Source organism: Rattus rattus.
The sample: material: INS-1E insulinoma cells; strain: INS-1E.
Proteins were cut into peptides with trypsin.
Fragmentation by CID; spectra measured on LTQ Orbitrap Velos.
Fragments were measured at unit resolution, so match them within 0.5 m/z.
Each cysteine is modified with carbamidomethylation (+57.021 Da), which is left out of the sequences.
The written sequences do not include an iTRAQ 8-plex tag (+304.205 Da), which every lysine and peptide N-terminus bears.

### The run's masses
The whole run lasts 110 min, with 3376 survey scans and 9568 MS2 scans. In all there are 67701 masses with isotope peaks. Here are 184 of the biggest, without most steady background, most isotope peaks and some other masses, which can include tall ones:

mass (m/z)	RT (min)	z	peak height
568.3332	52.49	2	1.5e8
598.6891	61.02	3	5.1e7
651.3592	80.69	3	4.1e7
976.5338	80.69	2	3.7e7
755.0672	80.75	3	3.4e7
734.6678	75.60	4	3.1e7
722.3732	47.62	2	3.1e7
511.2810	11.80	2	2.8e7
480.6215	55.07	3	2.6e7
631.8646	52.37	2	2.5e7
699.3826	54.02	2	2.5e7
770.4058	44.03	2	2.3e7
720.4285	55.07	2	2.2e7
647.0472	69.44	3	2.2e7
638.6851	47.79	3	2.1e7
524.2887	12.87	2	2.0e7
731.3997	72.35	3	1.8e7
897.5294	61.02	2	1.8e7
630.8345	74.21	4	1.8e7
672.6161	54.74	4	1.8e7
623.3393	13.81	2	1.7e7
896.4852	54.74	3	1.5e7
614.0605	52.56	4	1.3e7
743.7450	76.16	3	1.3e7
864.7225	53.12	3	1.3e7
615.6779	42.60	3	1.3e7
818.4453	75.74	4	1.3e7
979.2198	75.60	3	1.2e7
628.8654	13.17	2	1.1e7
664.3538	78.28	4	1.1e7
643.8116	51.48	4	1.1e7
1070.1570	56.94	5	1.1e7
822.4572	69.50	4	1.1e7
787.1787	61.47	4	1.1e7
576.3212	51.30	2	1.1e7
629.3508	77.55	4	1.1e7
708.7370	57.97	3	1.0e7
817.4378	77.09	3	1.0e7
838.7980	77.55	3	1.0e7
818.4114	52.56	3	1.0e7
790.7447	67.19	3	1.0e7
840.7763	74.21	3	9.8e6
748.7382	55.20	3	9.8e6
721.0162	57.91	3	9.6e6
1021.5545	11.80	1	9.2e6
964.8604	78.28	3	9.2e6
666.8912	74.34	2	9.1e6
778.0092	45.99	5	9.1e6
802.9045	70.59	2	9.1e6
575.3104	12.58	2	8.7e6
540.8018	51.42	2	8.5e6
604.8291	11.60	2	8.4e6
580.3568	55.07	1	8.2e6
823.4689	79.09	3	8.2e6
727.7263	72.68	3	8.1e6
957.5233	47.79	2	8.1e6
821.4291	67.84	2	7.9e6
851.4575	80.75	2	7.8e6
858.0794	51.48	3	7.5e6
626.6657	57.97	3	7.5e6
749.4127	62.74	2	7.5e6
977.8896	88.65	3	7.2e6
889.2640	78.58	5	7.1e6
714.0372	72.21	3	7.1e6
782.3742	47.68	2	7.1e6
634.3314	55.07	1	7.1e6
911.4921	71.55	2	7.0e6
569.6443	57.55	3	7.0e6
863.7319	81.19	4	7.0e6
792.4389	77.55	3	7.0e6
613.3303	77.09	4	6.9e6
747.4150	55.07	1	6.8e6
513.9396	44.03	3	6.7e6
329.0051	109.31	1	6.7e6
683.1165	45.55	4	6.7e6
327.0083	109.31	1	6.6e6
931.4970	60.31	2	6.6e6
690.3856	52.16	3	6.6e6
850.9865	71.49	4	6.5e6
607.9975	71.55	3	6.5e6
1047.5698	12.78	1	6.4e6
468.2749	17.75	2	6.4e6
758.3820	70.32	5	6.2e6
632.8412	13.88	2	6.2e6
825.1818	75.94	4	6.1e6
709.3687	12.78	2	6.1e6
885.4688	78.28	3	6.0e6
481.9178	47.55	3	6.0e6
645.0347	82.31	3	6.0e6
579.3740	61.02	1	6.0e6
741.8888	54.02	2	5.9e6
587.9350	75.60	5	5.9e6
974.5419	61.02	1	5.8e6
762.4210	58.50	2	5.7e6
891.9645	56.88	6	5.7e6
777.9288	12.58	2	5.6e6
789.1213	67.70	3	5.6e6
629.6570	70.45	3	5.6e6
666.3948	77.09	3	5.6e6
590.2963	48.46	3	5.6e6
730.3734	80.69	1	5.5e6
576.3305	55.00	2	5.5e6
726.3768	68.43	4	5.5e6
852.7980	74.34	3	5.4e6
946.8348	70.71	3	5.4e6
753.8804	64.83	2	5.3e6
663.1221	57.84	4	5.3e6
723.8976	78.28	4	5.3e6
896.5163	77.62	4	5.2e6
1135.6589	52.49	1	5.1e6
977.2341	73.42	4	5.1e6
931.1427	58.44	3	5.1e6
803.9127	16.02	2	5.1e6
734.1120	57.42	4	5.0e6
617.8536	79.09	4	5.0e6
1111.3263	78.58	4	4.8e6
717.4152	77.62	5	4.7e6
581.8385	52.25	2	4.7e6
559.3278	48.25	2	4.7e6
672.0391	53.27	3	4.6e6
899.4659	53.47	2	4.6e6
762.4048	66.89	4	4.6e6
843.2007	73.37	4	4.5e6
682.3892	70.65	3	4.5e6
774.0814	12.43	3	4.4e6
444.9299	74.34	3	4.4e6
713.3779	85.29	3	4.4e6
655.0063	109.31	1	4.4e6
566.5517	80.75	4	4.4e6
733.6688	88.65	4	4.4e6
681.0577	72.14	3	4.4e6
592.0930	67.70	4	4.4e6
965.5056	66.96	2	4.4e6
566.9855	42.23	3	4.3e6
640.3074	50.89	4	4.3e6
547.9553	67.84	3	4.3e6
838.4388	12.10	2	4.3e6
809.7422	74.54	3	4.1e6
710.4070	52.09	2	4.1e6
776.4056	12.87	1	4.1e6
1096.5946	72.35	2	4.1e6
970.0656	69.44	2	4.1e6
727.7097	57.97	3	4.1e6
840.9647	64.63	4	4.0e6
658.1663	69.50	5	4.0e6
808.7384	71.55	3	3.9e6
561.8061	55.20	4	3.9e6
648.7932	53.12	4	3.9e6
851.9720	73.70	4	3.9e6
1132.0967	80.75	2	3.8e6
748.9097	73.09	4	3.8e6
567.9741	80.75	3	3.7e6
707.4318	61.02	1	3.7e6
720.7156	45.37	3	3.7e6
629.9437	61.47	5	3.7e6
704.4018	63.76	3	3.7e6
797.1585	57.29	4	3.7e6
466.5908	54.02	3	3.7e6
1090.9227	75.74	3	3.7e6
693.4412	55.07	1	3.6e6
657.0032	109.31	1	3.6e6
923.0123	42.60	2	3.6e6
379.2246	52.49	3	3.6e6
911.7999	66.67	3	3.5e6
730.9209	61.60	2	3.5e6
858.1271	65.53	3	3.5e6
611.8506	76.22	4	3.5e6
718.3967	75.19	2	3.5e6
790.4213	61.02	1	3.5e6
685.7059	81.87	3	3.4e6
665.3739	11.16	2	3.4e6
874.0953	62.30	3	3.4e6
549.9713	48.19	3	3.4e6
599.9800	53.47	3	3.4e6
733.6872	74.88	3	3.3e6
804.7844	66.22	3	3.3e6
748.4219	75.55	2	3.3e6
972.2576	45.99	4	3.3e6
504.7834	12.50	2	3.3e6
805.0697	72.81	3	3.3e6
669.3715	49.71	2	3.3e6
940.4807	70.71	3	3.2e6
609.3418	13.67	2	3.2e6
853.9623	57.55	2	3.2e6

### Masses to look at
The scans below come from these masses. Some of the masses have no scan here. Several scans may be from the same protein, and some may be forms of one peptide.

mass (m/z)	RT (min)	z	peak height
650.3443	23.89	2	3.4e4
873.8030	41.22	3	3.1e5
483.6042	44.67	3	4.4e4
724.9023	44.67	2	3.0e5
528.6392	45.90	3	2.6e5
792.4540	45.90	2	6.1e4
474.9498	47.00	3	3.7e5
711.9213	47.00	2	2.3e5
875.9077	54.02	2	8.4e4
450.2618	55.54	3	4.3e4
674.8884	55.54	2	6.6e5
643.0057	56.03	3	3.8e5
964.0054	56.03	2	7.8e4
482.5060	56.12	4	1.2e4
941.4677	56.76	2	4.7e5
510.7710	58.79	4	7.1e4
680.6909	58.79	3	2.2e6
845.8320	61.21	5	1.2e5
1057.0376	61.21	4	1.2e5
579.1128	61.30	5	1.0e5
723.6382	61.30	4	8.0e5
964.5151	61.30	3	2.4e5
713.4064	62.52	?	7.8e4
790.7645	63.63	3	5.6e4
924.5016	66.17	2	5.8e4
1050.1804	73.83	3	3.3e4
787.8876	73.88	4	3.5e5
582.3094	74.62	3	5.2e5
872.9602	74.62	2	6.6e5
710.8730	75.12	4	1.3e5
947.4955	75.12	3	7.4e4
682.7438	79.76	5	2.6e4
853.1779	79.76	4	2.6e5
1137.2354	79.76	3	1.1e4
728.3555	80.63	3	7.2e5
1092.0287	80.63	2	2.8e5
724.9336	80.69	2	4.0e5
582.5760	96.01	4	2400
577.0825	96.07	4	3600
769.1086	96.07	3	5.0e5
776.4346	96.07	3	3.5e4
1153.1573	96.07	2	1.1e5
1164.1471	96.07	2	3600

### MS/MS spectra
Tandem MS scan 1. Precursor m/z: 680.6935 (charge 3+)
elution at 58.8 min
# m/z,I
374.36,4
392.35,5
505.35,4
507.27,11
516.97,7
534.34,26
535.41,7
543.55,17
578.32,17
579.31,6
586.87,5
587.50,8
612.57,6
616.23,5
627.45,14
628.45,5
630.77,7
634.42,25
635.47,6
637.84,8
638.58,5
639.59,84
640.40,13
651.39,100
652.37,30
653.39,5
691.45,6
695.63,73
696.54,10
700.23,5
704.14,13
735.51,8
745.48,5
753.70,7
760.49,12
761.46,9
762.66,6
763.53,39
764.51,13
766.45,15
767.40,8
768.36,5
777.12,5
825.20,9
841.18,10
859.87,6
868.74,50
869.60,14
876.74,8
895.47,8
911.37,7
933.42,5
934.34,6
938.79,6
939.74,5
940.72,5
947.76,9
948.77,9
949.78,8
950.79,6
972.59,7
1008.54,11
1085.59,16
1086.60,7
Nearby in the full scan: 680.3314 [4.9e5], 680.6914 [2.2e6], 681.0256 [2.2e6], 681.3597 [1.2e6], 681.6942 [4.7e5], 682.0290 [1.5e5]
Interpretation: SLEELRLEDYQANR 99%
From: Nuclear pore complex protein Nup98-Nup96 (Nup98, P49793, Rattus norvegicus)
Peak assignments: y5 (651.39) | y10++ (639.59) | b9++ (695.63) | b4 (763.53) | y5 isotope (652.37) | b3 (634.42) | y6 (766.45) | y11++ (704.14) | b4 isotope (764.51) | y8 (1008.54) | b11++ (841.18) | y13++ (825.20) | y7 (895.47) | y6 isotope (767.40) | b12++ (876.74) | a4 (735.51) | b8++ (637.84) | b6++ (516.97) | b3 isotope (635.47) | b4-H2O (745.48) | b1 (392.35) | b10++ (777.12) | b2 (505.35)

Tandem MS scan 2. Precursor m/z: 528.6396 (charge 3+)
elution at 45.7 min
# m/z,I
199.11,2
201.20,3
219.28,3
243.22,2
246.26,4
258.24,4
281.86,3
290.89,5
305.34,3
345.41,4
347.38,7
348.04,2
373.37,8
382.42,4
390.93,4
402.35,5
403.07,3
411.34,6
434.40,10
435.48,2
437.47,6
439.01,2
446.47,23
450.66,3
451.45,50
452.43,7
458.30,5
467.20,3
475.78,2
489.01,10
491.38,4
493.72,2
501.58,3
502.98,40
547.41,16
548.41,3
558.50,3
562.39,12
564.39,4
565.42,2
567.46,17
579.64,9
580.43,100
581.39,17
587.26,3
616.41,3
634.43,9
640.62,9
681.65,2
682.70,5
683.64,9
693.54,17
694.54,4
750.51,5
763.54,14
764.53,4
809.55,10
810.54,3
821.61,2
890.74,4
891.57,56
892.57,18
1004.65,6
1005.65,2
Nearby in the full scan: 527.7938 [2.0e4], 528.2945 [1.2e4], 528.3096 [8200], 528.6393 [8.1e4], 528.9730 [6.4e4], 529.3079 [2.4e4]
Interpretation: ELSEQIEK 90%
Peak assignments: y2 (580.43) | b5 (891.57) | y1 (451.45) | b6++ (502.98) | b5++ (446.47) | b5 isotope (892.57) | y3 (693.54) | y2 isotope (581.39) | b2 (547.41) | b4 (763.54) | y2-H2O (562.39) | b1 or y1-NH3 (434.40) | b3 (634.43) | b4-H2O++ (373.37) | y1 isotope (452.43) | y4++ (411.34) | b6 (1004.65) | y3 isotope (694.54) | b4++ (382.42) | b4 isotope (764.53) | b2 isotope (548.41) | b3-H2O (616.41) | b6 isotope (1005.65) | y4 (821.61)

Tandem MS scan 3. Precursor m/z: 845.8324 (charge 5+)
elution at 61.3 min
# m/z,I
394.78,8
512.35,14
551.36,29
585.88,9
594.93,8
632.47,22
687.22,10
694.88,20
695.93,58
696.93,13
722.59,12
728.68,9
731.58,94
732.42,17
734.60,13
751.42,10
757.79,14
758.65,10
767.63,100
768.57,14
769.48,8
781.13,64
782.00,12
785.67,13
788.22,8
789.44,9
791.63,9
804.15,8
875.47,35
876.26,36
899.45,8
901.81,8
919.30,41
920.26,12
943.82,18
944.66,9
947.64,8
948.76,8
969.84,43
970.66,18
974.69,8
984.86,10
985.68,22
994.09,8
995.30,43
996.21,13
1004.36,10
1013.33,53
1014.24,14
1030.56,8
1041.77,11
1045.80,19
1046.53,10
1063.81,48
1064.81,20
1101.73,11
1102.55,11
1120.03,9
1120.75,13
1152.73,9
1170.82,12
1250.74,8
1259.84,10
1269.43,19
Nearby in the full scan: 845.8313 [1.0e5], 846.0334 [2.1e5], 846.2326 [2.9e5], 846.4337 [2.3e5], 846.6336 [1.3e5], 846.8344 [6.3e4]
Interpretation: HACDLEASSDAVEPVTLTSTSSEPGKDTVTISGVR 99%
From: Lipopolysaccharide-responsive and beige-like anchor protein (Lrba, A0A0G2JYR4, Rattus norvegicus)
Peak assignments: y12++ (767.63) | y7 (731.58) | b12++ or y20+++ (781.13) | b10++ (695.93) | y17++ or y27+++ (1013.33) | y18++ (1063.81) | y16++ (969.84) | y15++ (919.30) | y14++ (875.47) | b7++ (551.36) | y6 (632.47) | y7 isotope (732.42) | y20++ (1170.82) | y19++ (1120.03) | b4 (788.22) | b6 (1030.56) | b4++ (394.78) | y9 (947.64) | b16++ (994.09) | b8++ (594.93)

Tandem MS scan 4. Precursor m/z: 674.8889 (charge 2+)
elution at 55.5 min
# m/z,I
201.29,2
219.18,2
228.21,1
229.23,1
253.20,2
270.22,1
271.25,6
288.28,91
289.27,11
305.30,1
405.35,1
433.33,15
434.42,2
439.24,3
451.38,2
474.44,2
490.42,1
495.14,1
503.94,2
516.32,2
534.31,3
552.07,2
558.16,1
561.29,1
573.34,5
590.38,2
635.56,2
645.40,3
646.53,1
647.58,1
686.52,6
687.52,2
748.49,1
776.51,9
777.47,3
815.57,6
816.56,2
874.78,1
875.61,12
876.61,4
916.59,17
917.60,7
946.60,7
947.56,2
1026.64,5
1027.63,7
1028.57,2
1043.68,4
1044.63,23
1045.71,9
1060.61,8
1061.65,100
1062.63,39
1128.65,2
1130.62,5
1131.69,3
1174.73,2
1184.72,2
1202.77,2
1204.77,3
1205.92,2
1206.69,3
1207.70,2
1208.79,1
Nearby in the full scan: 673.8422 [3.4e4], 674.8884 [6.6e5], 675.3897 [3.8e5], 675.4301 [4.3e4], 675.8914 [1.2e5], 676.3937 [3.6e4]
Interpretation: QTELVADLR 99%
From: Small G protein signaling modulator 3 (Sgsm3, Q6P6R7, Rattus norvegicus)
Peak assignments: b7 (1061.65) | y2 (288.28) | b7 isotope (1062.63) | b7-NH3 (1044.63) | y8 (916.59) | b1 (433.33) | b5 (875.61) | b4 (776.51) | b7-NH3 isotope (1045.71) | y8 isotope (917.60) | b6 (946.60) | y2-NH3 (271.25) | y6 (686.52) | y7 (815.57) | y5 (573.34) | b7-H2O (1043.68) | b5 isotope (876.61) | b2 (534.31) | b4 isotope (777.47) | b3-H2O (645.40) | b2-H2O (516.32) | y4 (474.44) | b1 isotope (434.42) | y6 isotope (687.52) | y7 isotope (816.56) | b6 isotope (947.56) | b8 (1174.73)

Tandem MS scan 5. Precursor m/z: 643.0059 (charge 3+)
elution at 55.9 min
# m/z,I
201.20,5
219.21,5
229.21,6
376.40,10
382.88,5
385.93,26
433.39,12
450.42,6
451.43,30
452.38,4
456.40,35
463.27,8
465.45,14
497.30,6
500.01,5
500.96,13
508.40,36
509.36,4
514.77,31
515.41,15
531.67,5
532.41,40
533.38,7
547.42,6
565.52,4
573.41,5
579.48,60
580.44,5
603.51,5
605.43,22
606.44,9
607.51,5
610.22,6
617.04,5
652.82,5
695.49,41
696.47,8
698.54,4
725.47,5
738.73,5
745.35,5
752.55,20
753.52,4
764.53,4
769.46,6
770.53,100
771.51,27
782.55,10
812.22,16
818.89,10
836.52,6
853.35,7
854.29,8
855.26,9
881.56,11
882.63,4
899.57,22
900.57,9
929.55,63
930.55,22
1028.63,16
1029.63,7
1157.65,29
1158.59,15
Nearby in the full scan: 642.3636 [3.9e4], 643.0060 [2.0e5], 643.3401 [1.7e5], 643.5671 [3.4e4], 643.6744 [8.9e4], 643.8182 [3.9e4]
Interpretation: GAVYSM[Oxidation]VEFN[Deamidated]GK 99%
From: DNA damage-binding protein 1 (Ddb1, Q9ESW0, Rattus norvegicus)
Peak assignments: y4 (770.53) | b6 (929.55) | b8++ (579.48) | b4 (695.49) | b3 (532.41) | y2 (508.40) | b6-H2O++ (456.40) | b7++ (514.77) | y1 (451.43) | b8 (1157.65) | y4 isotope (771.51) | y4++ (385.93) | y3-H2O (605.43) | y5 (899.57) | b6 isotope (930.55) | y4-H2O (752.55) | b7 (1028.63) | b8 isotope (1158.59) | b6++ (465.45) | b2 (433.39) | y5-H2O (881.56) | b5 (782.55) | y5 isotope (900.57) | b4 isotope (696.47) | b7 isotope (1029.63) | b3 isotope (533.38) | y5++ (450.42) | b9++ (652.82) | y6++ (500.01) | y8++ (617.04) | y7++ (573.41) | y1 isotope (452.38) | y2 isotope (509.36) | y9++ (698.54) | b5-H2O (764.53)

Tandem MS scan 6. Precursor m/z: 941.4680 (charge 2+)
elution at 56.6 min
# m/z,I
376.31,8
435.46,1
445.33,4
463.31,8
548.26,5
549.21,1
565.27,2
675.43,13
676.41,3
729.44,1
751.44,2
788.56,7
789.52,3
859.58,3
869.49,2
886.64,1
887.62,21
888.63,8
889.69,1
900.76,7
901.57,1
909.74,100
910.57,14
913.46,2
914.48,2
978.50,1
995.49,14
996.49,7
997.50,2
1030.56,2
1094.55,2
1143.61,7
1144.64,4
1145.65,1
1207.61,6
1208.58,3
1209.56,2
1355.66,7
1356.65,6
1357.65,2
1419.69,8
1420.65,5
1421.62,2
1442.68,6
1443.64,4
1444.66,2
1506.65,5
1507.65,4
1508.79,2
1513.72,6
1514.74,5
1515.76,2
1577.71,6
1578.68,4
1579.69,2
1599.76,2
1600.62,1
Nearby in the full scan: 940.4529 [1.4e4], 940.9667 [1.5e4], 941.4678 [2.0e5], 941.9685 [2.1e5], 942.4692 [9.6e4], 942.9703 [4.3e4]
Interpretation: ASPDLVPM[Oxidation]GEW[Dioxidation]TAR 75%; alternatively ASPDLVP[Oxidation]MGEW[Dioxidation]TAR 10%
The doubt is over which residue is modified.
From: AP-2 complex subunit alpha (Ap2a1, A0A8I6A4J2, Rattus norvegicus)
Peak assignments, taking the likeliest candidate: b6 (887.62) | y8 (995.49) | b4 (675.43) | b1 (376.31) | b6 isotope (888.63) | b2 (463.31) | y12 (1419.69) | b5 (788.56) | y8 isotope (996.49) | y10 (1207.61) | y4-NH3 (548.26) | y13 (1506.65) | y12 isotope (1420.65) | b2-H2O (445.33) | y13 isotope (1507.65) | a6 (859.58) | y10 isotope (1208.58) | b5 isotope (789.52) | y9 (1094.55) | y4 (565.27) | y6 (751.44) | y4-NH3 isotope (549.21)

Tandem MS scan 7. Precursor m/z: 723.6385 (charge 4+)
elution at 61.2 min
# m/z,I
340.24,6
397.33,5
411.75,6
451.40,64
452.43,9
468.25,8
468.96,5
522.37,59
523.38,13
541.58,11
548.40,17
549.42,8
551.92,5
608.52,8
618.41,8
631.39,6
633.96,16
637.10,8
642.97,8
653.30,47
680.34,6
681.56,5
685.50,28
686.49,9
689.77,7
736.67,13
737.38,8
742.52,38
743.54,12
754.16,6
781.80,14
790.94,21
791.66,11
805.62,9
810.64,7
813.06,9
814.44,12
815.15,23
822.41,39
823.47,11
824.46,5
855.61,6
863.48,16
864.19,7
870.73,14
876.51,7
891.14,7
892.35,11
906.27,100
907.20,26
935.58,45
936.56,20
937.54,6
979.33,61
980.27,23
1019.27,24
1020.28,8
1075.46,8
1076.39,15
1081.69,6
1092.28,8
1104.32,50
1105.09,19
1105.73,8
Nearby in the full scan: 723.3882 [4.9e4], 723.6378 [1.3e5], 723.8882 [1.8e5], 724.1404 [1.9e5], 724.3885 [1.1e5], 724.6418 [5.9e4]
Interpretation: DECLLPCKDAPELGYAK 99%
From: Nuclear protein localization protein 4 homolog (Nploc4, Q9ES54, Rattus norvegicus)
Peak assignments: b10++ (906.27) | y1 (451.40) | y12++ (979.33) | y2 (522.37) | b14++ (1104.32) | y12+++ (653.30) | b5 (935.58) | b4 (822.41) | y4 (742.52) | y3 (685.50) | b12++ (1019.27) | b5 isotope (936.56) | b9++ (870.73) | y2 isotope (523.38) | y4 isotope (743.54) | y7++ (541.58) | b4 isotope (823.47) | y3 isotope (686.49) | b8++ (813.06) | y1 isotope (452.43) | y14++ (1092.28) | y5 (855.61) | y7 (1081.69)

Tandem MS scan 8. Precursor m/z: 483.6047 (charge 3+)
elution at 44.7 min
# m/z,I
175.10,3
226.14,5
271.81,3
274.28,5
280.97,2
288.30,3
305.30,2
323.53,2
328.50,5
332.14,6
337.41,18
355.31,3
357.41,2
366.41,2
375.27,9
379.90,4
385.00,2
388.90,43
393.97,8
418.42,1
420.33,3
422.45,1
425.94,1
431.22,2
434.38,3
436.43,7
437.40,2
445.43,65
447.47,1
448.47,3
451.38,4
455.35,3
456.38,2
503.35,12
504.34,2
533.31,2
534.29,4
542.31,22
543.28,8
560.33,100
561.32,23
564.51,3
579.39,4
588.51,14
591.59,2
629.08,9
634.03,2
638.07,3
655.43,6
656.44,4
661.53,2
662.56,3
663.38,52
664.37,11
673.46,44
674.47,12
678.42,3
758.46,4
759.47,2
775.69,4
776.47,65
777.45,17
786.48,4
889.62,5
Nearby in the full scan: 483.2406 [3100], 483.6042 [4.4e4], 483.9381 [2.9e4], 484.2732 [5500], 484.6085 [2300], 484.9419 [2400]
Interpretation: DNELIGQTVR 99%
From: Transcription elongation factor SPT5 (Supt5h, A0A8I5ZR84, Rattus norvegicus)
Peak assignments: y5 (560.33) | b5++ (445.43) | b4 (776.47) | b3 (663.38) | y6 (673.46) | b4++ (388.90) | y5 isotope (561.32) | y5-H2O (542.31) | y6++ (337.41) | b4 isotope (777.45) | b8++ (588.51) | y4 (503.35) | y6 isotope (674.47) | b3 isotope (664.37) | b9-H2O++ (629.08) | y3 (375.27) | y7++ (393.97) | y5-H2O isotope (543.28) | y6-H2O (655.43) | y2 (274.28) | b5 (889.62) | b8-H2O++ (579.39) | b2 (534.29) | y7 (786.48) | b4-H2O (758.46) | b1 (420.33) | y1 (175.10) | b9++ (638.07) | y4 isotope (504.34)

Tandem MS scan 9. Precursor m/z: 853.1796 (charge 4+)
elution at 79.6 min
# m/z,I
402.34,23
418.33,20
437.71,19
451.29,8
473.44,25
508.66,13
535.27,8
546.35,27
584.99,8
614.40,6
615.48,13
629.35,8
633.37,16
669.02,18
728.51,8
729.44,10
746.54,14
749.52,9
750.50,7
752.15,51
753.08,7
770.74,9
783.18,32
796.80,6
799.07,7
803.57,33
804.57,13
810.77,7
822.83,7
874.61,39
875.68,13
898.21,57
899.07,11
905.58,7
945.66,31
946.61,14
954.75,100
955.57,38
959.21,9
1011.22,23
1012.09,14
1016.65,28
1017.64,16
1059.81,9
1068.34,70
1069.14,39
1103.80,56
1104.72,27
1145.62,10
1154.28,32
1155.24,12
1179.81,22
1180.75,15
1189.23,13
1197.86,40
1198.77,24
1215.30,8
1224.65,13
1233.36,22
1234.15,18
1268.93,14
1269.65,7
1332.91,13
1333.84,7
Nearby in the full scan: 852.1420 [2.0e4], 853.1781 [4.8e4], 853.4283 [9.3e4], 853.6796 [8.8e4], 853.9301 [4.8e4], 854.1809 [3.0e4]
Interpretation: LQSLGAAASTANLLDDVEGHAYEEDFRGR 99%
From: CUE domain containing 1 (Cuedc1, Q5PQP8, Rattus norvegicus)
Peak assignments: y16++ (954.75) | y18++ (1068.34) | y15++ (898.21) | y19++ or b9 (1103.80) | b13++ (752.15) | y21++ (1197.86) | b6 (874.61) | b5 (803.57) | y13++ (783.18) | y20++ (1154.28) | b7 (945.66) | b8 (1016.65) | b2 (546.35) | y17++ (1011.22) | y22++ (1233.36) | b1 (418.33) | b3 or y5-NH3 (633.37) | b8 isotope (1017.64) | b7 isotope (946.61) | y23++ (1268.93) | b4 (746.54) | y25++ (1332.91) | b3-H2O (615.48) | b5 isotope (804.57) | b6 isotope (875.68) | y4 (535.27) | b4-H2O (728.51) | y22+++ (822.83)

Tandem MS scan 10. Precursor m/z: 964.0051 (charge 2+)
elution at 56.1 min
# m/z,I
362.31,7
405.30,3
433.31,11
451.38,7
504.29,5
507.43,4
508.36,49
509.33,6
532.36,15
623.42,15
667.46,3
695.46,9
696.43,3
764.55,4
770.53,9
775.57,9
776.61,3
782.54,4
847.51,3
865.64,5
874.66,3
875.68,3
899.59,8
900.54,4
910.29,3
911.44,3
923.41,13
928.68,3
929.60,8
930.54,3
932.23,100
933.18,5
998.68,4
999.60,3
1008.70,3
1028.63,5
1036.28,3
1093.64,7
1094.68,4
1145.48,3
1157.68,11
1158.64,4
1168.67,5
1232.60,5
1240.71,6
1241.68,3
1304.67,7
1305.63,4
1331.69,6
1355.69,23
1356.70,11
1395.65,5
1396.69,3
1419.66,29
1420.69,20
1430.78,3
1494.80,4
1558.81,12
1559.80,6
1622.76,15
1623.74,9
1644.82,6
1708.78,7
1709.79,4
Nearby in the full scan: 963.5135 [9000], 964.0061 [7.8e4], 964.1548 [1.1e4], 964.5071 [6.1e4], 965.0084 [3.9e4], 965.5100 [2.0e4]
The same neutral mass as scan 5, in a different charge state and at about the same time. The peaks in common include that scan's b5, b6, b7, b8, y1, y2, y4 and y5.
Interpretation: GAVYSM[Oxidation]VEFN[Deamidated]GK 99%
From: DNA damage-binding protein 1 (Ddb1, Q9ESW0, Rattus norvegicus)
Peak assignments: y2 (508.36) | b10 (1419.66) | b10 isotope (1420.69) | y3 (623.42) | b3 (532.36) | b2 (433.31) | b8 (1157.68) | y4 (770.53) | b4 (695.46) | y5 (899.59) | b6 (929.60) | b9 (1304.67) | y1 (451.38) | b1 (362.31) | y2 isotope (509.33) | y8 (1232.60) | y9 (1395.65) | b7 (1028.63) | b9 isotope (1305.63) | b8 isotope (1158.64) | y6 (998.68) | b5-H2O (764.55) | b5 (782.54) | y5 isotope (900.54) | y10 (1494.80) | y9 isotope (1396.69) | b4 isotope (696.43) | y6 isotope (999.60) | b6 isotope (930.54) | a2 (405.30) | a4 (667.46)

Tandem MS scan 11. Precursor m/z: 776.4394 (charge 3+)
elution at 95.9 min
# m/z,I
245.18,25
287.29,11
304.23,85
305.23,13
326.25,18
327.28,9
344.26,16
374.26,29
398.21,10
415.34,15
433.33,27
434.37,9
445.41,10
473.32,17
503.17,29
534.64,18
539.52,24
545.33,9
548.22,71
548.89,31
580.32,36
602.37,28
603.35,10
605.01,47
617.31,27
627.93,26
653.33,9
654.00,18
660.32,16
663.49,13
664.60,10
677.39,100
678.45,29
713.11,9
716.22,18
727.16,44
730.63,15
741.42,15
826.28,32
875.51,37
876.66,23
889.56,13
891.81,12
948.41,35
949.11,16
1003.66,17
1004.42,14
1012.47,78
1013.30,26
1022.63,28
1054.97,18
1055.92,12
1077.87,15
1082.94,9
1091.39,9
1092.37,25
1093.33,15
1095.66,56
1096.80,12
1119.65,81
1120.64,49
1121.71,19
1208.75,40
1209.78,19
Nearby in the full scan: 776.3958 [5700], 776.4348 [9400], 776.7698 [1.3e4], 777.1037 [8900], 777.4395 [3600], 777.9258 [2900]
Interpretation: QLAILTELPFVVPFEER with a sodium ion in place of a proton (+21.982 Da); the site is not settled 90%
From: Ubiquitin-protein ligase E3C (Ube3c, D3ZHB7, Rattus norvegicus)
Peak assignments: y5 (677.39) | y2 (304.23) | y9 (1119.65) | b15++ (1012.47) | b7 (1095.66) | y9 isotope (1120.64) | b8++ (605.01) | b10++ (727.16) | b8 (1208.75) | y7 (875.51) | y4 (580.32) | y16++ or b14++ (948.41) | b12++ (826.28) | y5 isotope (678.45) | y8 (1022.63) | b1 or y3 (433.33) | b3 or y10++ (617.31) | y7 isotope (876.66) | b8 isotope (1209.78) | b15-H2O++ (1003.66) | y5-NH3 (660.32) | b4 (730.63) | b7 isotope (1096.80) | y15++ (891.81)

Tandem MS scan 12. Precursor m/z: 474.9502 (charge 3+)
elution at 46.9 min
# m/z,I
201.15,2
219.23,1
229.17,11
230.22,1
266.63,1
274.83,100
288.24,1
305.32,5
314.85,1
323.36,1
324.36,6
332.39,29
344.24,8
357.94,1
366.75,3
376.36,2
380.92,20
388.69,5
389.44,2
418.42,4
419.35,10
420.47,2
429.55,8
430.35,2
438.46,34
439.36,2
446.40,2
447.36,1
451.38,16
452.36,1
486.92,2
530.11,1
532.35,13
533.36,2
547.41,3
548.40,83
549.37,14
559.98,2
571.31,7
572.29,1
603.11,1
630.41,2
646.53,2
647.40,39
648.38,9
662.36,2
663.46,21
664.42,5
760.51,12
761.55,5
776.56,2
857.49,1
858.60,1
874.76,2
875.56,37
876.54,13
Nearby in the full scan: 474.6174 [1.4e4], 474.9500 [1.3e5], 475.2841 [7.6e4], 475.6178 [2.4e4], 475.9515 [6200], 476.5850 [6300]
Interpretation: NLDIDPK 99%
From: La ribonucleoprotein 1, translational regulator (Larp1, A0A8I6GJC3, Rattus norvegicus)
Peak assignments: y2++ (274.83) | y2 (548.40) | b3 (647.40) | b5 (875.56) | b5++ (438.46) | y3++ (332.39) | y3 (663.46) | b4++ (380.92) | y1 (451.38) | y2 isotope (549.37) | b2 (532.35) | b5 isotope (876.54) | b4 (760.51) | b1 (419.35) | b3 isotope (648.38) | y4++ (388.69) | b4 isotope (761.55) | y3 isotope (664.42) | b2 isotope (533.36) | b1 isotope (420.47) | b6++ (486.92) | y4 (776.56) | y1 isotope (452.36)

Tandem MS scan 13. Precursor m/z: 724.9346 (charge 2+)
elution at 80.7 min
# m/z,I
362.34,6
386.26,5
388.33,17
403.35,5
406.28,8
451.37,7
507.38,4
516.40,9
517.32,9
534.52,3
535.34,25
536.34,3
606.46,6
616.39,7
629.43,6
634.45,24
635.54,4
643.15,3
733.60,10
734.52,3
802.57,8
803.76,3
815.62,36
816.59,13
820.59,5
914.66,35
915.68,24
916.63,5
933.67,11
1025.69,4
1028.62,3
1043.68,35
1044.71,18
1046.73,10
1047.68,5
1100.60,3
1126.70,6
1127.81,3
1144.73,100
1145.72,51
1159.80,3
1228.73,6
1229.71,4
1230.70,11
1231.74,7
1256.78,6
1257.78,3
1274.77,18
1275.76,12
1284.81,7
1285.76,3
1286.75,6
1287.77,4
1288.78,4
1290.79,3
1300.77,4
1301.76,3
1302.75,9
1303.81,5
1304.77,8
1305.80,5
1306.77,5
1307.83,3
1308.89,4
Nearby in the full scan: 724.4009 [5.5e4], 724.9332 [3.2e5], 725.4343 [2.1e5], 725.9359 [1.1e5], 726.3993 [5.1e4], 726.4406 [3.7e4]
Interpretation: TEVVSLLLDR 99%
From: Ankyrin repeat domain-containing protein 17 (Ankrd17, A0A8I6AAR9, Rattus norvegicus)
Peak assignments: y7 (815.62) | y8 (914.66) | y9 (1043.68) | b2 (535.34) | y8 isotope (915.68) | b3 (634.45) | b9 (1274.77) | y9 isotope (1044.71) | y7 isotope (816.59) | b9 isotope (1275.76) | b6 (933.67) | b4 (733.60) | b7 (1046.73) | b2-H2O (517.32) | y4 (516.40) | b5-H2O (802.57) | b1 (406.28) | b3-H2O (616.39) | y5 (629.43) | a3 (606.46) | b9-H2O (1256.78) | b5 (820.59) | y3-NH3 (386.26) | y3 (403.35) | b7 isotope (1047.68) | b3 isotope (635.54) | a2 (507.38) | y9-H2O (1025.69) | b9-H2O isotope (1257.78) | b2 isotope (536.34) | b8 (1159.80) | b5-H2O isotope (803.76) | b7-H2O (1028.62) | b4 isotope (734.52)

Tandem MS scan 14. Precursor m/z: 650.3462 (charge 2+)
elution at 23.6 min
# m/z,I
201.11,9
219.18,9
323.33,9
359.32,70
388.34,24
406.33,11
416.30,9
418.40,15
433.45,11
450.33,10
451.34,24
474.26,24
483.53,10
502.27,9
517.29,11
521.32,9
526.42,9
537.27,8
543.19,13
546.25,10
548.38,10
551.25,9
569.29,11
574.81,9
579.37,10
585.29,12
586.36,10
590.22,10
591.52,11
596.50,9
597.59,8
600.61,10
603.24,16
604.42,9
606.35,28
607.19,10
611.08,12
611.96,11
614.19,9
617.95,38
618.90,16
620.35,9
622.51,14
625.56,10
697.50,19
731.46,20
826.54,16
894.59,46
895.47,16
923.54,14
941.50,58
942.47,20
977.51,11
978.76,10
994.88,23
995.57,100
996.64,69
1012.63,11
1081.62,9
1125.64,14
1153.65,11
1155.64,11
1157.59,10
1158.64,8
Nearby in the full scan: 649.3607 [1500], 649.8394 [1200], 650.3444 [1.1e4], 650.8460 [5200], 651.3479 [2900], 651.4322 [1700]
Interpretation: TYQEDALR 99%
From: Rho guanine nucleotide exchange factor 40 (Arhgef40, A0A8I5ZUE2, Rattus norvegicus)
Peak assignments: b6-NH3 (995.57) | y3 (359.32) | b6-NH3 isotope (996.64) | b5 (941.50) | y7 (894.59) | y4 (474.26) | y6 (731.46) | b5 isotope (942.47) | b3 (697.50) | b4 (826.54) | y5 (603.24) | y7 isotope (895.47) | b7 (1125.64) | b5-H2O (923.54) | b1 (406.33) | b6 (1012.63) | b2 (569.29)

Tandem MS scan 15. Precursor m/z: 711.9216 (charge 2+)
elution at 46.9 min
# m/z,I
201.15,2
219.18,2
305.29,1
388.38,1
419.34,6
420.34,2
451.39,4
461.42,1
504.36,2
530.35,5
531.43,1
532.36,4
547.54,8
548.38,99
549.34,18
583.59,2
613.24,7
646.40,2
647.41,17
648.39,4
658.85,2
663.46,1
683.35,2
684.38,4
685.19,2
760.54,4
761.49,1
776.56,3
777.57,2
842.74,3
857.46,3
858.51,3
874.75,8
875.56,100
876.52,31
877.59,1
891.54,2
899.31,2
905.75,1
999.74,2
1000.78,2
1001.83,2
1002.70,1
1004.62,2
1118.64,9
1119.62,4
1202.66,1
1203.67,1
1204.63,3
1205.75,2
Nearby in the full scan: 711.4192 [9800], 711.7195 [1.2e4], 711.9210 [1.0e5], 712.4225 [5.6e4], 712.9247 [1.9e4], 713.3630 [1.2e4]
The same neutral mass as scan 12, at another charge and at about the same time. The peaks in common include that scan's b2, b3, b4, b5, y1, y2, y3 and y4.
Interpretation: NLDIDPK 99%
From: La ribonucleoprotein 1, translational regulator (Larp1, A0A8I6GJC3, Rattus norvegicus)
Peak assignments: b5 (875.56) | y2 (548.38) | b5 isotope (876.52) | y2 isotope (549.34) | b3 (647.41) | b1 (419.34) | y2-H2O (530.35) | y1 (451.39) | b4 (760.54) | b3 isotope (648.39) | b2 (532.36) | y4 (776.56) | b5-NH3 (858.51) | b5-H2O (857.46) | y5 (891.54) | y3-NH3 (646.40) | b1 isotope (420.34) | y4 isotope (777.57) | b4 isotope (761.49) | y3 (663.46)

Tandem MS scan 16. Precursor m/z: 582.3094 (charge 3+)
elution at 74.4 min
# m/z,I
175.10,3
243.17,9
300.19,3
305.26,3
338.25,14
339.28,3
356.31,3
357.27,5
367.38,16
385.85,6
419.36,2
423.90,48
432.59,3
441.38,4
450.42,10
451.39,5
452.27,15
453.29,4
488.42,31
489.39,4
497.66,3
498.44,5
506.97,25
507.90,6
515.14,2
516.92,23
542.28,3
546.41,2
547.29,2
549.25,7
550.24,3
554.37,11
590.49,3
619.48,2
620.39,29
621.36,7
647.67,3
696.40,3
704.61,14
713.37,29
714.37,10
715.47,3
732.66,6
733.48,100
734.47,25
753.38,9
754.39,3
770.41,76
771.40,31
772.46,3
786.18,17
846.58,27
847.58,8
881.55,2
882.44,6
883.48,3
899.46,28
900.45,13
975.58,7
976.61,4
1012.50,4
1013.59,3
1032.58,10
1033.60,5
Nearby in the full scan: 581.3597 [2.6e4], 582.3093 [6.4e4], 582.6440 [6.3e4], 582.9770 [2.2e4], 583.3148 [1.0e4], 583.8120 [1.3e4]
Interpretation: SDLLLEGFNNYR 99%
From: Myosin-10 (Myh10, Q9JLT0, Rattus norvegicus)
Peak assignments: b4 (733.48) | y6 (770.41) | b5++ (423.90) | y6 isotope (771.40) | b6++ (488.42) | b3 (620.39) | y5 (713.37) | y7 (899.46) | b5 (846.58) | b4 isotope (734.47) | y8++ (506.97) | b7++ (516.92) | b11++ (786.18) | b4++ (367.38) | y3 (452.27) | y2 (338.25) | b10++ (704.61) | y7 isotope (900.45) | y9-H2O++ (554.37) | b7 (1032.58) | y7++ (450.42) | y5 isotope (714.37) | y6-NH3 (753.38) | b5 isotope (847.58) | b6 (975.58) | y4-NH3 (549.25) | b3 isotope (621.36) | y6++ (385.85) | y7-NH3 (882.44) | b7 isotope (1033.60) | y5++ (357.27) | y3 isotope (453.29) | b6 isotope (976.61) | y8 (1012.50) | y1 (175.10) | y5-NH3 (696.40) | b8++ (590.49) | y7-NH3 isotope (883.48) | y6-NH3 isotope (754.39) | y8 isotope (1013.59) | y4-NH3 isotope (550.24)

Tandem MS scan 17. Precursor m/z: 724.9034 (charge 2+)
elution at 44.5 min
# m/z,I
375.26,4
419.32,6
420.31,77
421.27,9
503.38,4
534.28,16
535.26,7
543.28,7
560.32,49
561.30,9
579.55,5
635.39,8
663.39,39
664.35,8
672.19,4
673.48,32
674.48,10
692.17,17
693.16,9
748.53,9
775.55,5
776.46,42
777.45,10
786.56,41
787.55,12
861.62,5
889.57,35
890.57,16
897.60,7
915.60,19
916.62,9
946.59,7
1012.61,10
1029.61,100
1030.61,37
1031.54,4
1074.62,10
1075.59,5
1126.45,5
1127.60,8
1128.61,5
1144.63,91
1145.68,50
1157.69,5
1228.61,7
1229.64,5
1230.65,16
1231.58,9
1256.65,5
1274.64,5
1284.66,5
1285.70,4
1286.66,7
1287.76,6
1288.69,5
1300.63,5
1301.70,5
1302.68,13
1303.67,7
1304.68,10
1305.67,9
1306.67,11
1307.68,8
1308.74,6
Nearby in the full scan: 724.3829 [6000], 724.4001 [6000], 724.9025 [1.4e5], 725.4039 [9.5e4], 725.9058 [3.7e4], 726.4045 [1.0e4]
Same neutral mass as scan 8, at another charge and at about the same time. Shared peaks include that scan's b3, b4, b5, y3, y4, y5, y6 and y7.
Interpretation: DNELIGQTVR 99%
From: Transcription elongation factor SPT5 (Supt5h, A0A8I5ZR84, Rattus norvegicus)
Peak assignments: y9 (1029.61) | b1 (420.31) | y5 (560.32) | b4 (776.46) | y7 (786.56) | b3 (663.39) | y9 isotope (1030.61) | b5 (889.57) | y6 (673.48) | y8 (915.60) | b2 (534.28) | b5 isotope (890.57) | y7 isotope (787.55) | y6 isotope (674.48) | b7 (1074.62) | b4 isotope (777.45) | y9-NH3 (1012.61) | y5 isotope (561.30) | b1 isotope (421.27) | y8 isotope (916.62) | a4 (748.53) | a3 (635.39) | b3 isotope (664.35) | y8-H2O (897.60) | b6 (946.59) | b2 isotope (535.26) | y5-NH3 (543.28) | b7 isotope (1075.59) | b8-H2O (1157.69) | a5 (861.62) | b9-H2O (1256.65) | b9 (1274.64) | y4 (503.38) | y3 (375.26)

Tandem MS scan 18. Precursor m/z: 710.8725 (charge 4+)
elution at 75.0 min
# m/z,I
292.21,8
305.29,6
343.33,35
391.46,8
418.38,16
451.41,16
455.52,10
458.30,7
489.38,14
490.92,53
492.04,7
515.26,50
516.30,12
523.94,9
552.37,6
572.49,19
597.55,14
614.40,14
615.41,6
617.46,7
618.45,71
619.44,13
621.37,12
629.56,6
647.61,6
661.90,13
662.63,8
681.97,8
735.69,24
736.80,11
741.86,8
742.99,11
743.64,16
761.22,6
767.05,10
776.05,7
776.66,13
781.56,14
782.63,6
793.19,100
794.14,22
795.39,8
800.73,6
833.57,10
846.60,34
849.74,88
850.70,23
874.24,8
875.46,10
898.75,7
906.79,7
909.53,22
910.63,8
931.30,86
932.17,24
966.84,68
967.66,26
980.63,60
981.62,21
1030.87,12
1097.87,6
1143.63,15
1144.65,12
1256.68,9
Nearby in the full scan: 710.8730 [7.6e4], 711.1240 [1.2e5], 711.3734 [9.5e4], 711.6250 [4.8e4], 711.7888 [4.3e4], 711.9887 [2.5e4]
Interpretation: LAEYQAYIDFEM[Oxidation]KVGDPAR 99%
From: Spliceosome associated factor 3, U4/U6 recycling protein (Sart3, D3ZAS8, Rattus norvegicus)
Peak assignments: y11++ (793.19) | y12++ (849.74) | y13++ (931.30) | b3 (618.45) | y14++ (966.84) | b6 (980.63) | y10+++ or b6++ (490.92) | y5 (515.26) | y3 (343.33) | y10++ (735.69) | b5 (909.53) | b6 isotope (981.62) | b7++ (572.49) | b1 (418.38) | b7 (1143.63) | b4 (781.56) | b2 (489.38) | y6 (614.40) | y8++ (597.55) | b3 isotope (619.44) | y9++ (661.90) | y13+++ (621.37) | y5 isotope (516.30) | y15++ (1030.87) | b7 isotope (1144.65) | b5++ (455.52) | b8 (1256.68) | y7++ (523.94) | y16+++ (741.86) | b5 isotope (910.63) | y4 (458.30) | y6 isotope (615.41) | b4 isotope (782.63)

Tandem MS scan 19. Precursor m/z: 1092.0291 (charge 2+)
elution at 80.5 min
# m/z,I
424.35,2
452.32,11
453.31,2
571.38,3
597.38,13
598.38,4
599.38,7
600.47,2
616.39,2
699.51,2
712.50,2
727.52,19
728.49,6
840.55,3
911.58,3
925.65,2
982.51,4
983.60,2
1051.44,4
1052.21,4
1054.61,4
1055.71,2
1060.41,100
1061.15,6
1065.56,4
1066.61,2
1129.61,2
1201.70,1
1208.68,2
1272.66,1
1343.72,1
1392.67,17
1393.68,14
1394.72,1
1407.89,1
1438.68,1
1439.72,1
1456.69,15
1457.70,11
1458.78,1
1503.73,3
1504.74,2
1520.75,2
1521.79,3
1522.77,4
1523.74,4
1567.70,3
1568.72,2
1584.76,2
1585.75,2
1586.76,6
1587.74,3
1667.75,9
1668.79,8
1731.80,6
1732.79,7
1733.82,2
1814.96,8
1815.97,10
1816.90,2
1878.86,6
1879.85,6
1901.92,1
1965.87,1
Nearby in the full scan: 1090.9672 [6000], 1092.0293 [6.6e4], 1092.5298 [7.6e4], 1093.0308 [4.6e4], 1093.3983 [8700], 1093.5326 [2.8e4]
Interpretation: FFQPTEM[Oxidation]AAQDFFQR 99%
From: AP-2 complex subunit alpha (Ap2a1, A0A8I6A4J2, Rattus norvegicus)
Peak assignments: b3 (727.52) | y12 (1456.69) | y4 (597.38) | y12 isotope (1457.70) | b1 (452.32) | b2 (599.38) | y14 isotope (1732.79) | y14 (1731.80) | b11 (1586.76) | b3 isotope (728.49) | b6 (1054.61) | y4 isotope (598.38) | y8 (982.51) | y13-NH3 (1567.70) | a2 (571.38) | b11 isotope (1587.74) | y6 (840.55) | y7 (911.58) | y13 (1584.76) | a1 (424.35) | y5 (712.50) | y9 (1129.61) | b12 (1733.82) | b6 isotope (1055.71) | y13 isotope (1585.75) | b1 isotope (453.31) | y8 isotope (983.60) | b2 isotope (600.47) | b8 (1272.66) | y12-H2O (1438.68) | b7 (1201.70) | b9 (1343.72)

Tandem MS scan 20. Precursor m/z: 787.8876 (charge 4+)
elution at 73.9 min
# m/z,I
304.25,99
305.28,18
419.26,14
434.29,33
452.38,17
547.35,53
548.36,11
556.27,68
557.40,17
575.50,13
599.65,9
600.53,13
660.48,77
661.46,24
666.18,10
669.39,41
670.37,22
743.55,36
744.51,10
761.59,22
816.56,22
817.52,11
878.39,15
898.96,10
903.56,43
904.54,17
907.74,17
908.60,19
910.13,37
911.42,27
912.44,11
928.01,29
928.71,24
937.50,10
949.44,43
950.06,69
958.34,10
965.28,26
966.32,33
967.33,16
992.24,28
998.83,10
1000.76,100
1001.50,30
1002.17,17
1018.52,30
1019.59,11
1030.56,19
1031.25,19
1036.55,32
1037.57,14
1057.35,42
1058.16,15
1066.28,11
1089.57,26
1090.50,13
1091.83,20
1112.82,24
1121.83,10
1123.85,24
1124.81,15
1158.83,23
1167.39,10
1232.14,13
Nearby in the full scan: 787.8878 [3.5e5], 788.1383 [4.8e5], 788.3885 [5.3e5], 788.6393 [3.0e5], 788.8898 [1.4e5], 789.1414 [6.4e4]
Interpretation: ELLTM[Oxidation]QLADW[Dioxidation]HQLQADSFIHDER 85%
From: Nuclear pore complex protein Nup98-Nup96 (Nup98, P49793, Rattus norvegicus)
Peak assignments: y16++ (1000.76) | y2 (304.25) | b3 (660.48) | y4 (556.27) | b2 (547.35) | y7 (903.56) | b21+++ (949.44) | y17++ or b15-H2O++ (1057.35) | y5 (669.39) | b12++ (910.13) | b4-H2O (743.55) | b13++ (966.32) | b1 (434.29) | b6 (1036.55) | y8-NH3 (1001.50) | y8 (1018.52) | y15++ (965.28) | y9 (1089.57) | b16++ (1123.85) | b3 isotope (661.46) | y6 (816.56) | b4 (761.59) | y5 isotope (670.37) | b14++ (1030.56) | b5 (908.60) | y14++ (907.74) | y7++ (452.38) | y4 isotope (557.40) | y7 isotope (904.54) | y3 (419.26) | b6 isotope (1037.57) | y9 isotope (1090.50) | y6 isotope (817.52) | b2 isotope (548.36) | b15++ (1066.28) | y11++ (666.18) | b17++ (1167.39) | b4-H2O isotope (744.51)

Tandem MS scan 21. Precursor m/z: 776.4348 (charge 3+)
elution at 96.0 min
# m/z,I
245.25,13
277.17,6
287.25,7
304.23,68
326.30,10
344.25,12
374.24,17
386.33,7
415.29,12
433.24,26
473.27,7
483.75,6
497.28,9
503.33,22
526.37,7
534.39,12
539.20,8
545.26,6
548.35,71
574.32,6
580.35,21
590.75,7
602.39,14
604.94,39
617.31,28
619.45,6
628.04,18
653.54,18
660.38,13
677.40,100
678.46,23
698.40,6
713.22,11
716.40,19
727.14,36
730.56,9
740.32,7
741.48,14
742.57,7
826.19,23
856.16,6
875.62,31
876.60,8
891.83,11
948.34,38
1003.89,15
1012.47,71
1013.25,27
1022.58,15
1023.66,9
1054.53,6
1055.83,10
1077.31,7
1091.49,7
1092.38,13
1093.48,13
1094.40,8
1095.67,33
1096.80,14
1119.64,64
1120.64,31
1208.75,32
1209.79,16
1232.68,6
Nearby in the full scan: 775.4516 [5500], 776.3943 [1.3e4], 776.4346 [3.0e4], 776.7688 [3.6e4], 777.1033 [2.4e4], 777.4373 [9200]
The same precursor as scan 11 and at about the same time. The peaks in common include scan 11's b15++, y2, y4, y5, y7, y8, y9 and y15++.
Interpretation: QLAILTELPFVVPFEER, carrying a sodium ion in place of a proton (+21.982 Da) at an undetermined site 90%
From: Ubiquitin-protein ligase E3C (Ube3c, D3ZHB7, Rattus norvegicus)
Peak assignments: y5 (677.40) | b7++ (548.35) | b15++ (1012.47) | y2 (304.23) | y9 (1119.64) | b8++ (604.94) | b14++ or y16++ (948.34) | b10++ (727.14) | b7 (1095.67) | b8 (1208.75) | y7 (875.62) | y9 isotope (1120.64) | b3 or y10++ (617.31) | y3 (433.24) | b12++ (826.19) | y5 isotope (678.46) | y4 (580.35) | b9++ (653.54) | b8 isotope (1209.79) | y8 (1022.58) | b7 isotope (1096.80) | y5-NH3 (660.38) | y3-H2O (415.29) | y15++ (891.83) | y8 isotope (1023.66) | b4 (730.56) | y7 isotope (876.60) | b16++ (1077.31) | y2-NH3 (287.25) | y10 (1232.68) | y14++ (856.16)

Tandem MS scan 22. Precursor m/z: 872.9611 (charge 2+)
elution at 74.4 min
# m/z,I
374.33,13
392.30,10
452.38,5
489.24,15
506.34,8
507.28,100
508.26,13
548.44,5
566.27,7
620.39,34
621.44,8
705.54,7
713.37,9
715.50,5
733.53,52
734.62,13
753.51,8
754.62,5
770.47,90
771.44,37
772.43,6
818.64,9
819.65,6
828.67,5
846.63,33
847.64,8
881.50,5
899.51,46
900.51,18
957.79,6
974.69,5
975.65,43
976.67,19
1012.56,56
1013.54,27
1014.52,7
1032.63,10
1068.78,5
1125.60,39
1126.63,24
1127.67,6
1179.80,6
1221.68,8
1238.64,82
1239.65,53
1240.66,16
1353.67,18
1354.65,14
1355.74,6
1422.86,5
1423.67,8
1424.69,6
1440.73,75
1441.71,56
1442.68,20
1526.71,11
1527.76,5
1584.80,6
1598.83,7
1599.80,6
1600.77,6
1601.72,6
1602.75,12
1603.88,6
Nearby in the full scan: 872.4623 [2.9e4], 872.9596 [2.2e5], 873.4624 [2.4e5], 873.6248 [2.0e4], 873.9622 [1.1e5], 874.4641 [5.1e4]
The same neutral mass as scan 16, in a different charge state and at about the same time. Recurring here: scan 16's b5, b6, b7, y3, y5, y6, y7 and y8.
Interpretation: SDLLLEGFNNYR 99%
From: Myosin-10 (Myh10, Q9JLT0, Rattus norvegicus)
Peak assignments: b2 (507.28) | y6 (770.47) | y10 (1238.64) | y8 (1012.56) | y10 isotope (1239.65) | b4 (733.53) | y7 (899.51) | b6 (975.65) | y9 (1125.60) | y6 isotope (771.44) | b3 (620.39) | b5 (846.63) | y8 isotope (1013.54) | y9 isotope (1126.63) | b6 isotope (976.67) | y7 isotope (900.51) | y11 (1353.67) | b2-H2O (489.24) | y11 isotope (1354.65) | b2 isotope (508.26) | b4 isotope (734.62) | b1 (392.30) | b7 (1032.63) | a5 (818.64) | y5 (713.37) | b3 isotope (621.44) | y10-NH3 (1221.68) | b5 isotope (847.64) | y6-NH3 (753.51) | y4 (566.27) | a4 (705.54) | b8 (1179.80) | b4-H2O (715.50) | y4-H2O (548.44) | b5-H2O (828.67) | y6-NH3 isotope (754.62) | y3 (452.38) | y7-H2O (881.50)

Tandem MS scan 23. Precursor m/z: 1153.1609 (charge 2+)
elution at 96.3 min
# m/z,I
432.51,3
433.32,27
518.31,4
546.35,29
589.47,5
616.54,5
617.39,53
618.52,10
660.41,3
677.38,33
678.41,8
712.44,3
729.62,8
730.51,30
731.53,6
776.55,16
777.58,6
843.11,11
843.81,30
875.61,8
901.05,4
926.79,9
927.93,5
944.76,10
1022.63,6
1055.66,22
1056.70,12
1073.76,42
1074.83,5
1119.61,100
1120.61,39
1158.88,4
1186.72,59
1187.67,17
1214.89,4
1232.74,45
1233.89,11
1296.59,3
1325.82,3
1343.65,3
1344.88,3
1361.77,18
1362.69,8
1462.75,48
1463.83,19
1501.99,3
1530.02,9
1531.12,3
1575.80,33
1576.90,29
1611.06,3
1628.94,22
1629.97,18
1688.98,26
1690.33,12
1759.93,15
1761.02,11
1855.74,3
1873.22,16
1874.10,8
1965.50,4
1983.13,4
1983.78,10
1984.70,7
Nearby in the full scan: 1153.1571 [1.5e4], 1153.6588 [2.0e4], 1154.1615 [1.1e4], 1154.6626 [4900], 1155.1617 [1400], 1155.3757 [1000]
Compared with scan 21, this peptide measures about 21.98 Da lighter. The peaks in common include that scan's b4, y5, y7, y8, y9 and y10. Shifted by that mass: that scan's b7 to 1073.76, b8 to 1186.72.
Interpretation: QLAILTELPFVVPFEER 99%
From: Ubiquitin-protein ligase E3C (Ube3c, D3ZHB7, Rattus norvegicus)
Peak assignments: y9 (1119.61) | b8 (1186.72) | b3 (617.39) | y12 (1462.75) | y10 (1232.74) | b7 (1073.76) | y9 isotope (1120.61) | y5 (677.38) | y13 (1575.80) | b4 (730.51) | b5 (843.81) | b2 (546.35) | y13 isotope (1576.90) | b1 or y3 (433.32) | y14 (1688.98) | b7-H2O (1055.66) | b12 (1628.94) | y12 isotope (1463.83) | y11 (1361.77) | b12 isotope (1629.97) | b8 isotope (1187.67) | y6 (776.55) | b14 or y16 (1873.22) | y15 (1759.93) | y15 isotope (1761.02) | y10 isotope (1233.89) | b6 (944.76) | b3 isotope (618.52) | b11 (1530.02) | b6-H2O (926.79) | y7 (875.61) | y11 isotope (1362.69) | y5 isotope (678.41) | b4 isotope (731.53) | y8 (1022.63) | y6 isotope (777.58) | b6-H2O isotope (927.93) | a3 (589.47) | b7 isotope (1074.83) | y10-H2O (1214.89) | a8 (1158.88) | a2 (518.31) | a11 (1501.99) | y11-NH3 (1344.88) | y5-NH3 (660.41) | b4-H2O (712.44) | y11-H2O (1343.65) | b12-H2O (1611.06) | b11 isotope (1531.12)

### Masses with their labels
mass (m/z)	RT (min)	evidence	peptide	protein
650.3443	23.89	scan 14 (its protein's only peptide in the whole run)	TYQEDALR	Arhgef40 (rests on one peptide)
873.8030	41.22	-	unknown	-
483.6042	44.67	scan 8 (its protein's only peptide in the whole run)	DNELIGQTVR	Supt5h (rests on one peptide)
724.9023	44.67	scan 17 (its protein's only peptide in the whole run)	DNELIGQTVR	Supt5h (rests on one peptide)
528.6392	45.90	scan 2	ELSEQIEK	-
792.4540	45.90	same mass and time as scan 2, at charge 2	ELSEQIEK	-
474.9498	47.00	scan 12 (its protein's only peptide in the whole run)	NLDIDPK	Larp1 (rests on one peptide)
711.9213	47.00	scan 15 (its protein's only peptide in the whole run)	NLDIDPK	Larp1 (rests on one peptide)
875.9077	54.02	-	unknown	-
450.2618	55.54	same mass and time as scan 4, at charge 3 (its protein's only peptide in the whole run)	QTELVADLR	Sgsm3 (rests on one peptide)
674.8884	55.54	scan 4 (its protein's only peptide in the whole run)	QTELVADLR	Sgsm3 (rests on one peptide)
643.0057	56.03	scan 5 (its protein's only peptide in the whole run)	GAVYSM[Oxidation]VEFN[Deamidated]GK	Ddb1 (rests on one peptide)
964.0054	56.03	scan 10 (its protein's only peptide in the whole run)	GAVYSM[Oxidation]VEFN[Deamidated]GK	Ddb1 (rests on one peptide)
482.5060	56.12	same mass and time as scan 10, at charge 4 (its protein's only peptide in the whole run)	GAVYSM[Oxidation]VEFN[Deamidated]GK	Ddb1 (rests on one peptide)
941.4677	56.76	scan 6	ASPDLVPM[Oxidation]GEW[Dioxidation]TAR (site uncertain)	Ap2a1
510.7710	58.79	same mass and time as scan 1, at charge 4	SLEELRLEDYQANR	Nup98
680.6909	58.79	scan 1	SLEELRLEDYQANR	Nup98
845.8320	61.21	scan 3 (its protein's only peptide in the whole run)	HACDLEASSDAVEPVTLTSTSSEPGKDTVTISGVR	Lrba (rests on one peptide)
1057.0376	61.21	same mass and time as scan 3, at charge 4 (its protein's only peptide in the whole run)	HACDLEASSDAVEPVTLTSTSSEPGKDTVTISGVR	Lrba (rests on one peptide)
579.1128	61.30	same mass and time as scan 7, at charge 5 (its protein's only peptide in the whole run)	DECLLPCKDAPELGYAK	Nploc4 (rests on one peptide)
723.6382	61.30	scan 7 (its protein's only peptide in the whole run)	DECLLPCKDAPELGYAK	Nploc4 (rests on one peptide)
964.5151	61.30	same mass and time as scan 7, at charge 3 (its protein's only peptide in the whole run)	DECLLPCKDAPELGYAK	Nploc4 (rests on one peptide)
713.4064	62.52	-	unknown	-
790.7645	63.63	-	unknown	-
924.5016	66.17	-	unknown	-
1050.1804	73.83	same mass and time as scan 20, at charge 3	ELLTM[Oxidation]QLADW[Dioxidation]HQLQADSFIHDER	Nup98
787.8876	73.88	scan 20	ELLTM[Oxidation]QLADW[Dioxidation]HQLQADSFIHDER	Nup98
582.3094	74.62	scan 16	SDLLLEGFNNYR	Myh10
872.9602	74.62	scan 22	SDLLLEGFNNYR	Myh10
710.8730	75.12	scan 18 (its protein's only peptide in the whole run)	LAEYQAYIDFEM[Oxidation]KVGDPAR	Sart3 (rests on one peptide)
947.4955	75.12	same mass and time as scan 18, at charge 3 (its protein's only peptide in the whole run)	LAEYQAYIDFEM[Oxidation]KVGDPAR	Sart3 (rests on one peptide)
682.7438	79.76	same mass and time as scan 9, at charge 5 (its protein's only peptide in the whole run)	LQSLGAAASTANLLDDVEGHAYEEDFRGR	Cuedc1 (rests on one peptide)
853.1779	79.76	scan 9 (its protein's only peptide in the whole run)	LQSLGAAASTANLLDDVEGHAYEEDFRGR	Cuedc1 (rests on one peptide)
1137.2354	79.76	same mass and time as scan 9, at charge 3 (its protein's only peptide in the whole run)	LQSLGAAASTANLLDDVEGHAYEEDFRGR	Cuedc1 (rests on one peptide)
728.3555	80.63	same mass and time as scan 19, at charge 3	FFQPTEM[Oxidation]AAQDFFQR	Ap2a1
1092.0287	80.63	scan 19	FFQPTEM[Oxidation]AAQDFFQR	Ap2a1
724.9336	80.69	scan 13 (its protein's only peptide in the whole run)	TEVVSLLLDR	Ankrd17 (rests on one peptide)
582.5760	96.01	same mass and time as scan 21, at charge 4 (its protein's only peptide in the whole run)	QLAILTELPFVVPFEER with a sodium ion in place of a proton (+21.982 Da) (unlocalised)	Ube3c (rests on one peptide)
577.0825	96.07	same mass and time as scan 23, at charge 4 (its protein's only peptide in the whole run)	QLAILTELPFVVPFEER	Ube3c (rests on one peptide)
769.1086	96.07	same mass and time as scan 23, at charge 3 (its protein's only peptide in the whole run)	QLAILTELPFVVPFEER	Ube3c (rests on one peptide)
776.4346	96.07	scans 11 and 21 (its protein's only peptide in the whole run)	QLAILTELPFVVPFEER with a sodium ion in place of a proton (+21.982 Da); the site is not settled	Ube3c (rests on one peptide)
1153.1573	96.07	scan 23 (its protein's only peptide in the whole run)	QLAILTELPFVVPFEER	Ube3c (rests on one peptide)
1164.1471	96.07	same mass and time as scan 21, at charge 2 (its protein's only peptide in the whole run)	QLAILTELPFVVPFEER, carrying a sodium ion in place of a proton (+21.982 Da) at an undetermined site	Ube3c (rests on one peptide)

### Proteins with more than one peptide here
- Scans 1 and 20: 2 peptides of Nuclear pore complex protein Nup98-Nup96 (Nup98, P49793, Rattus norvegicus). These scans cover residues 199-212 and 1372-1394 of its 1816 residues.
- Scans 6 and 19: 2 peptides of AP-2 complex subunit alpha (Ap2a1, A0A8I6A4J2, Rattus norvegicus). These scans cover residues 213-226 and 904-918 of its 1017 residues.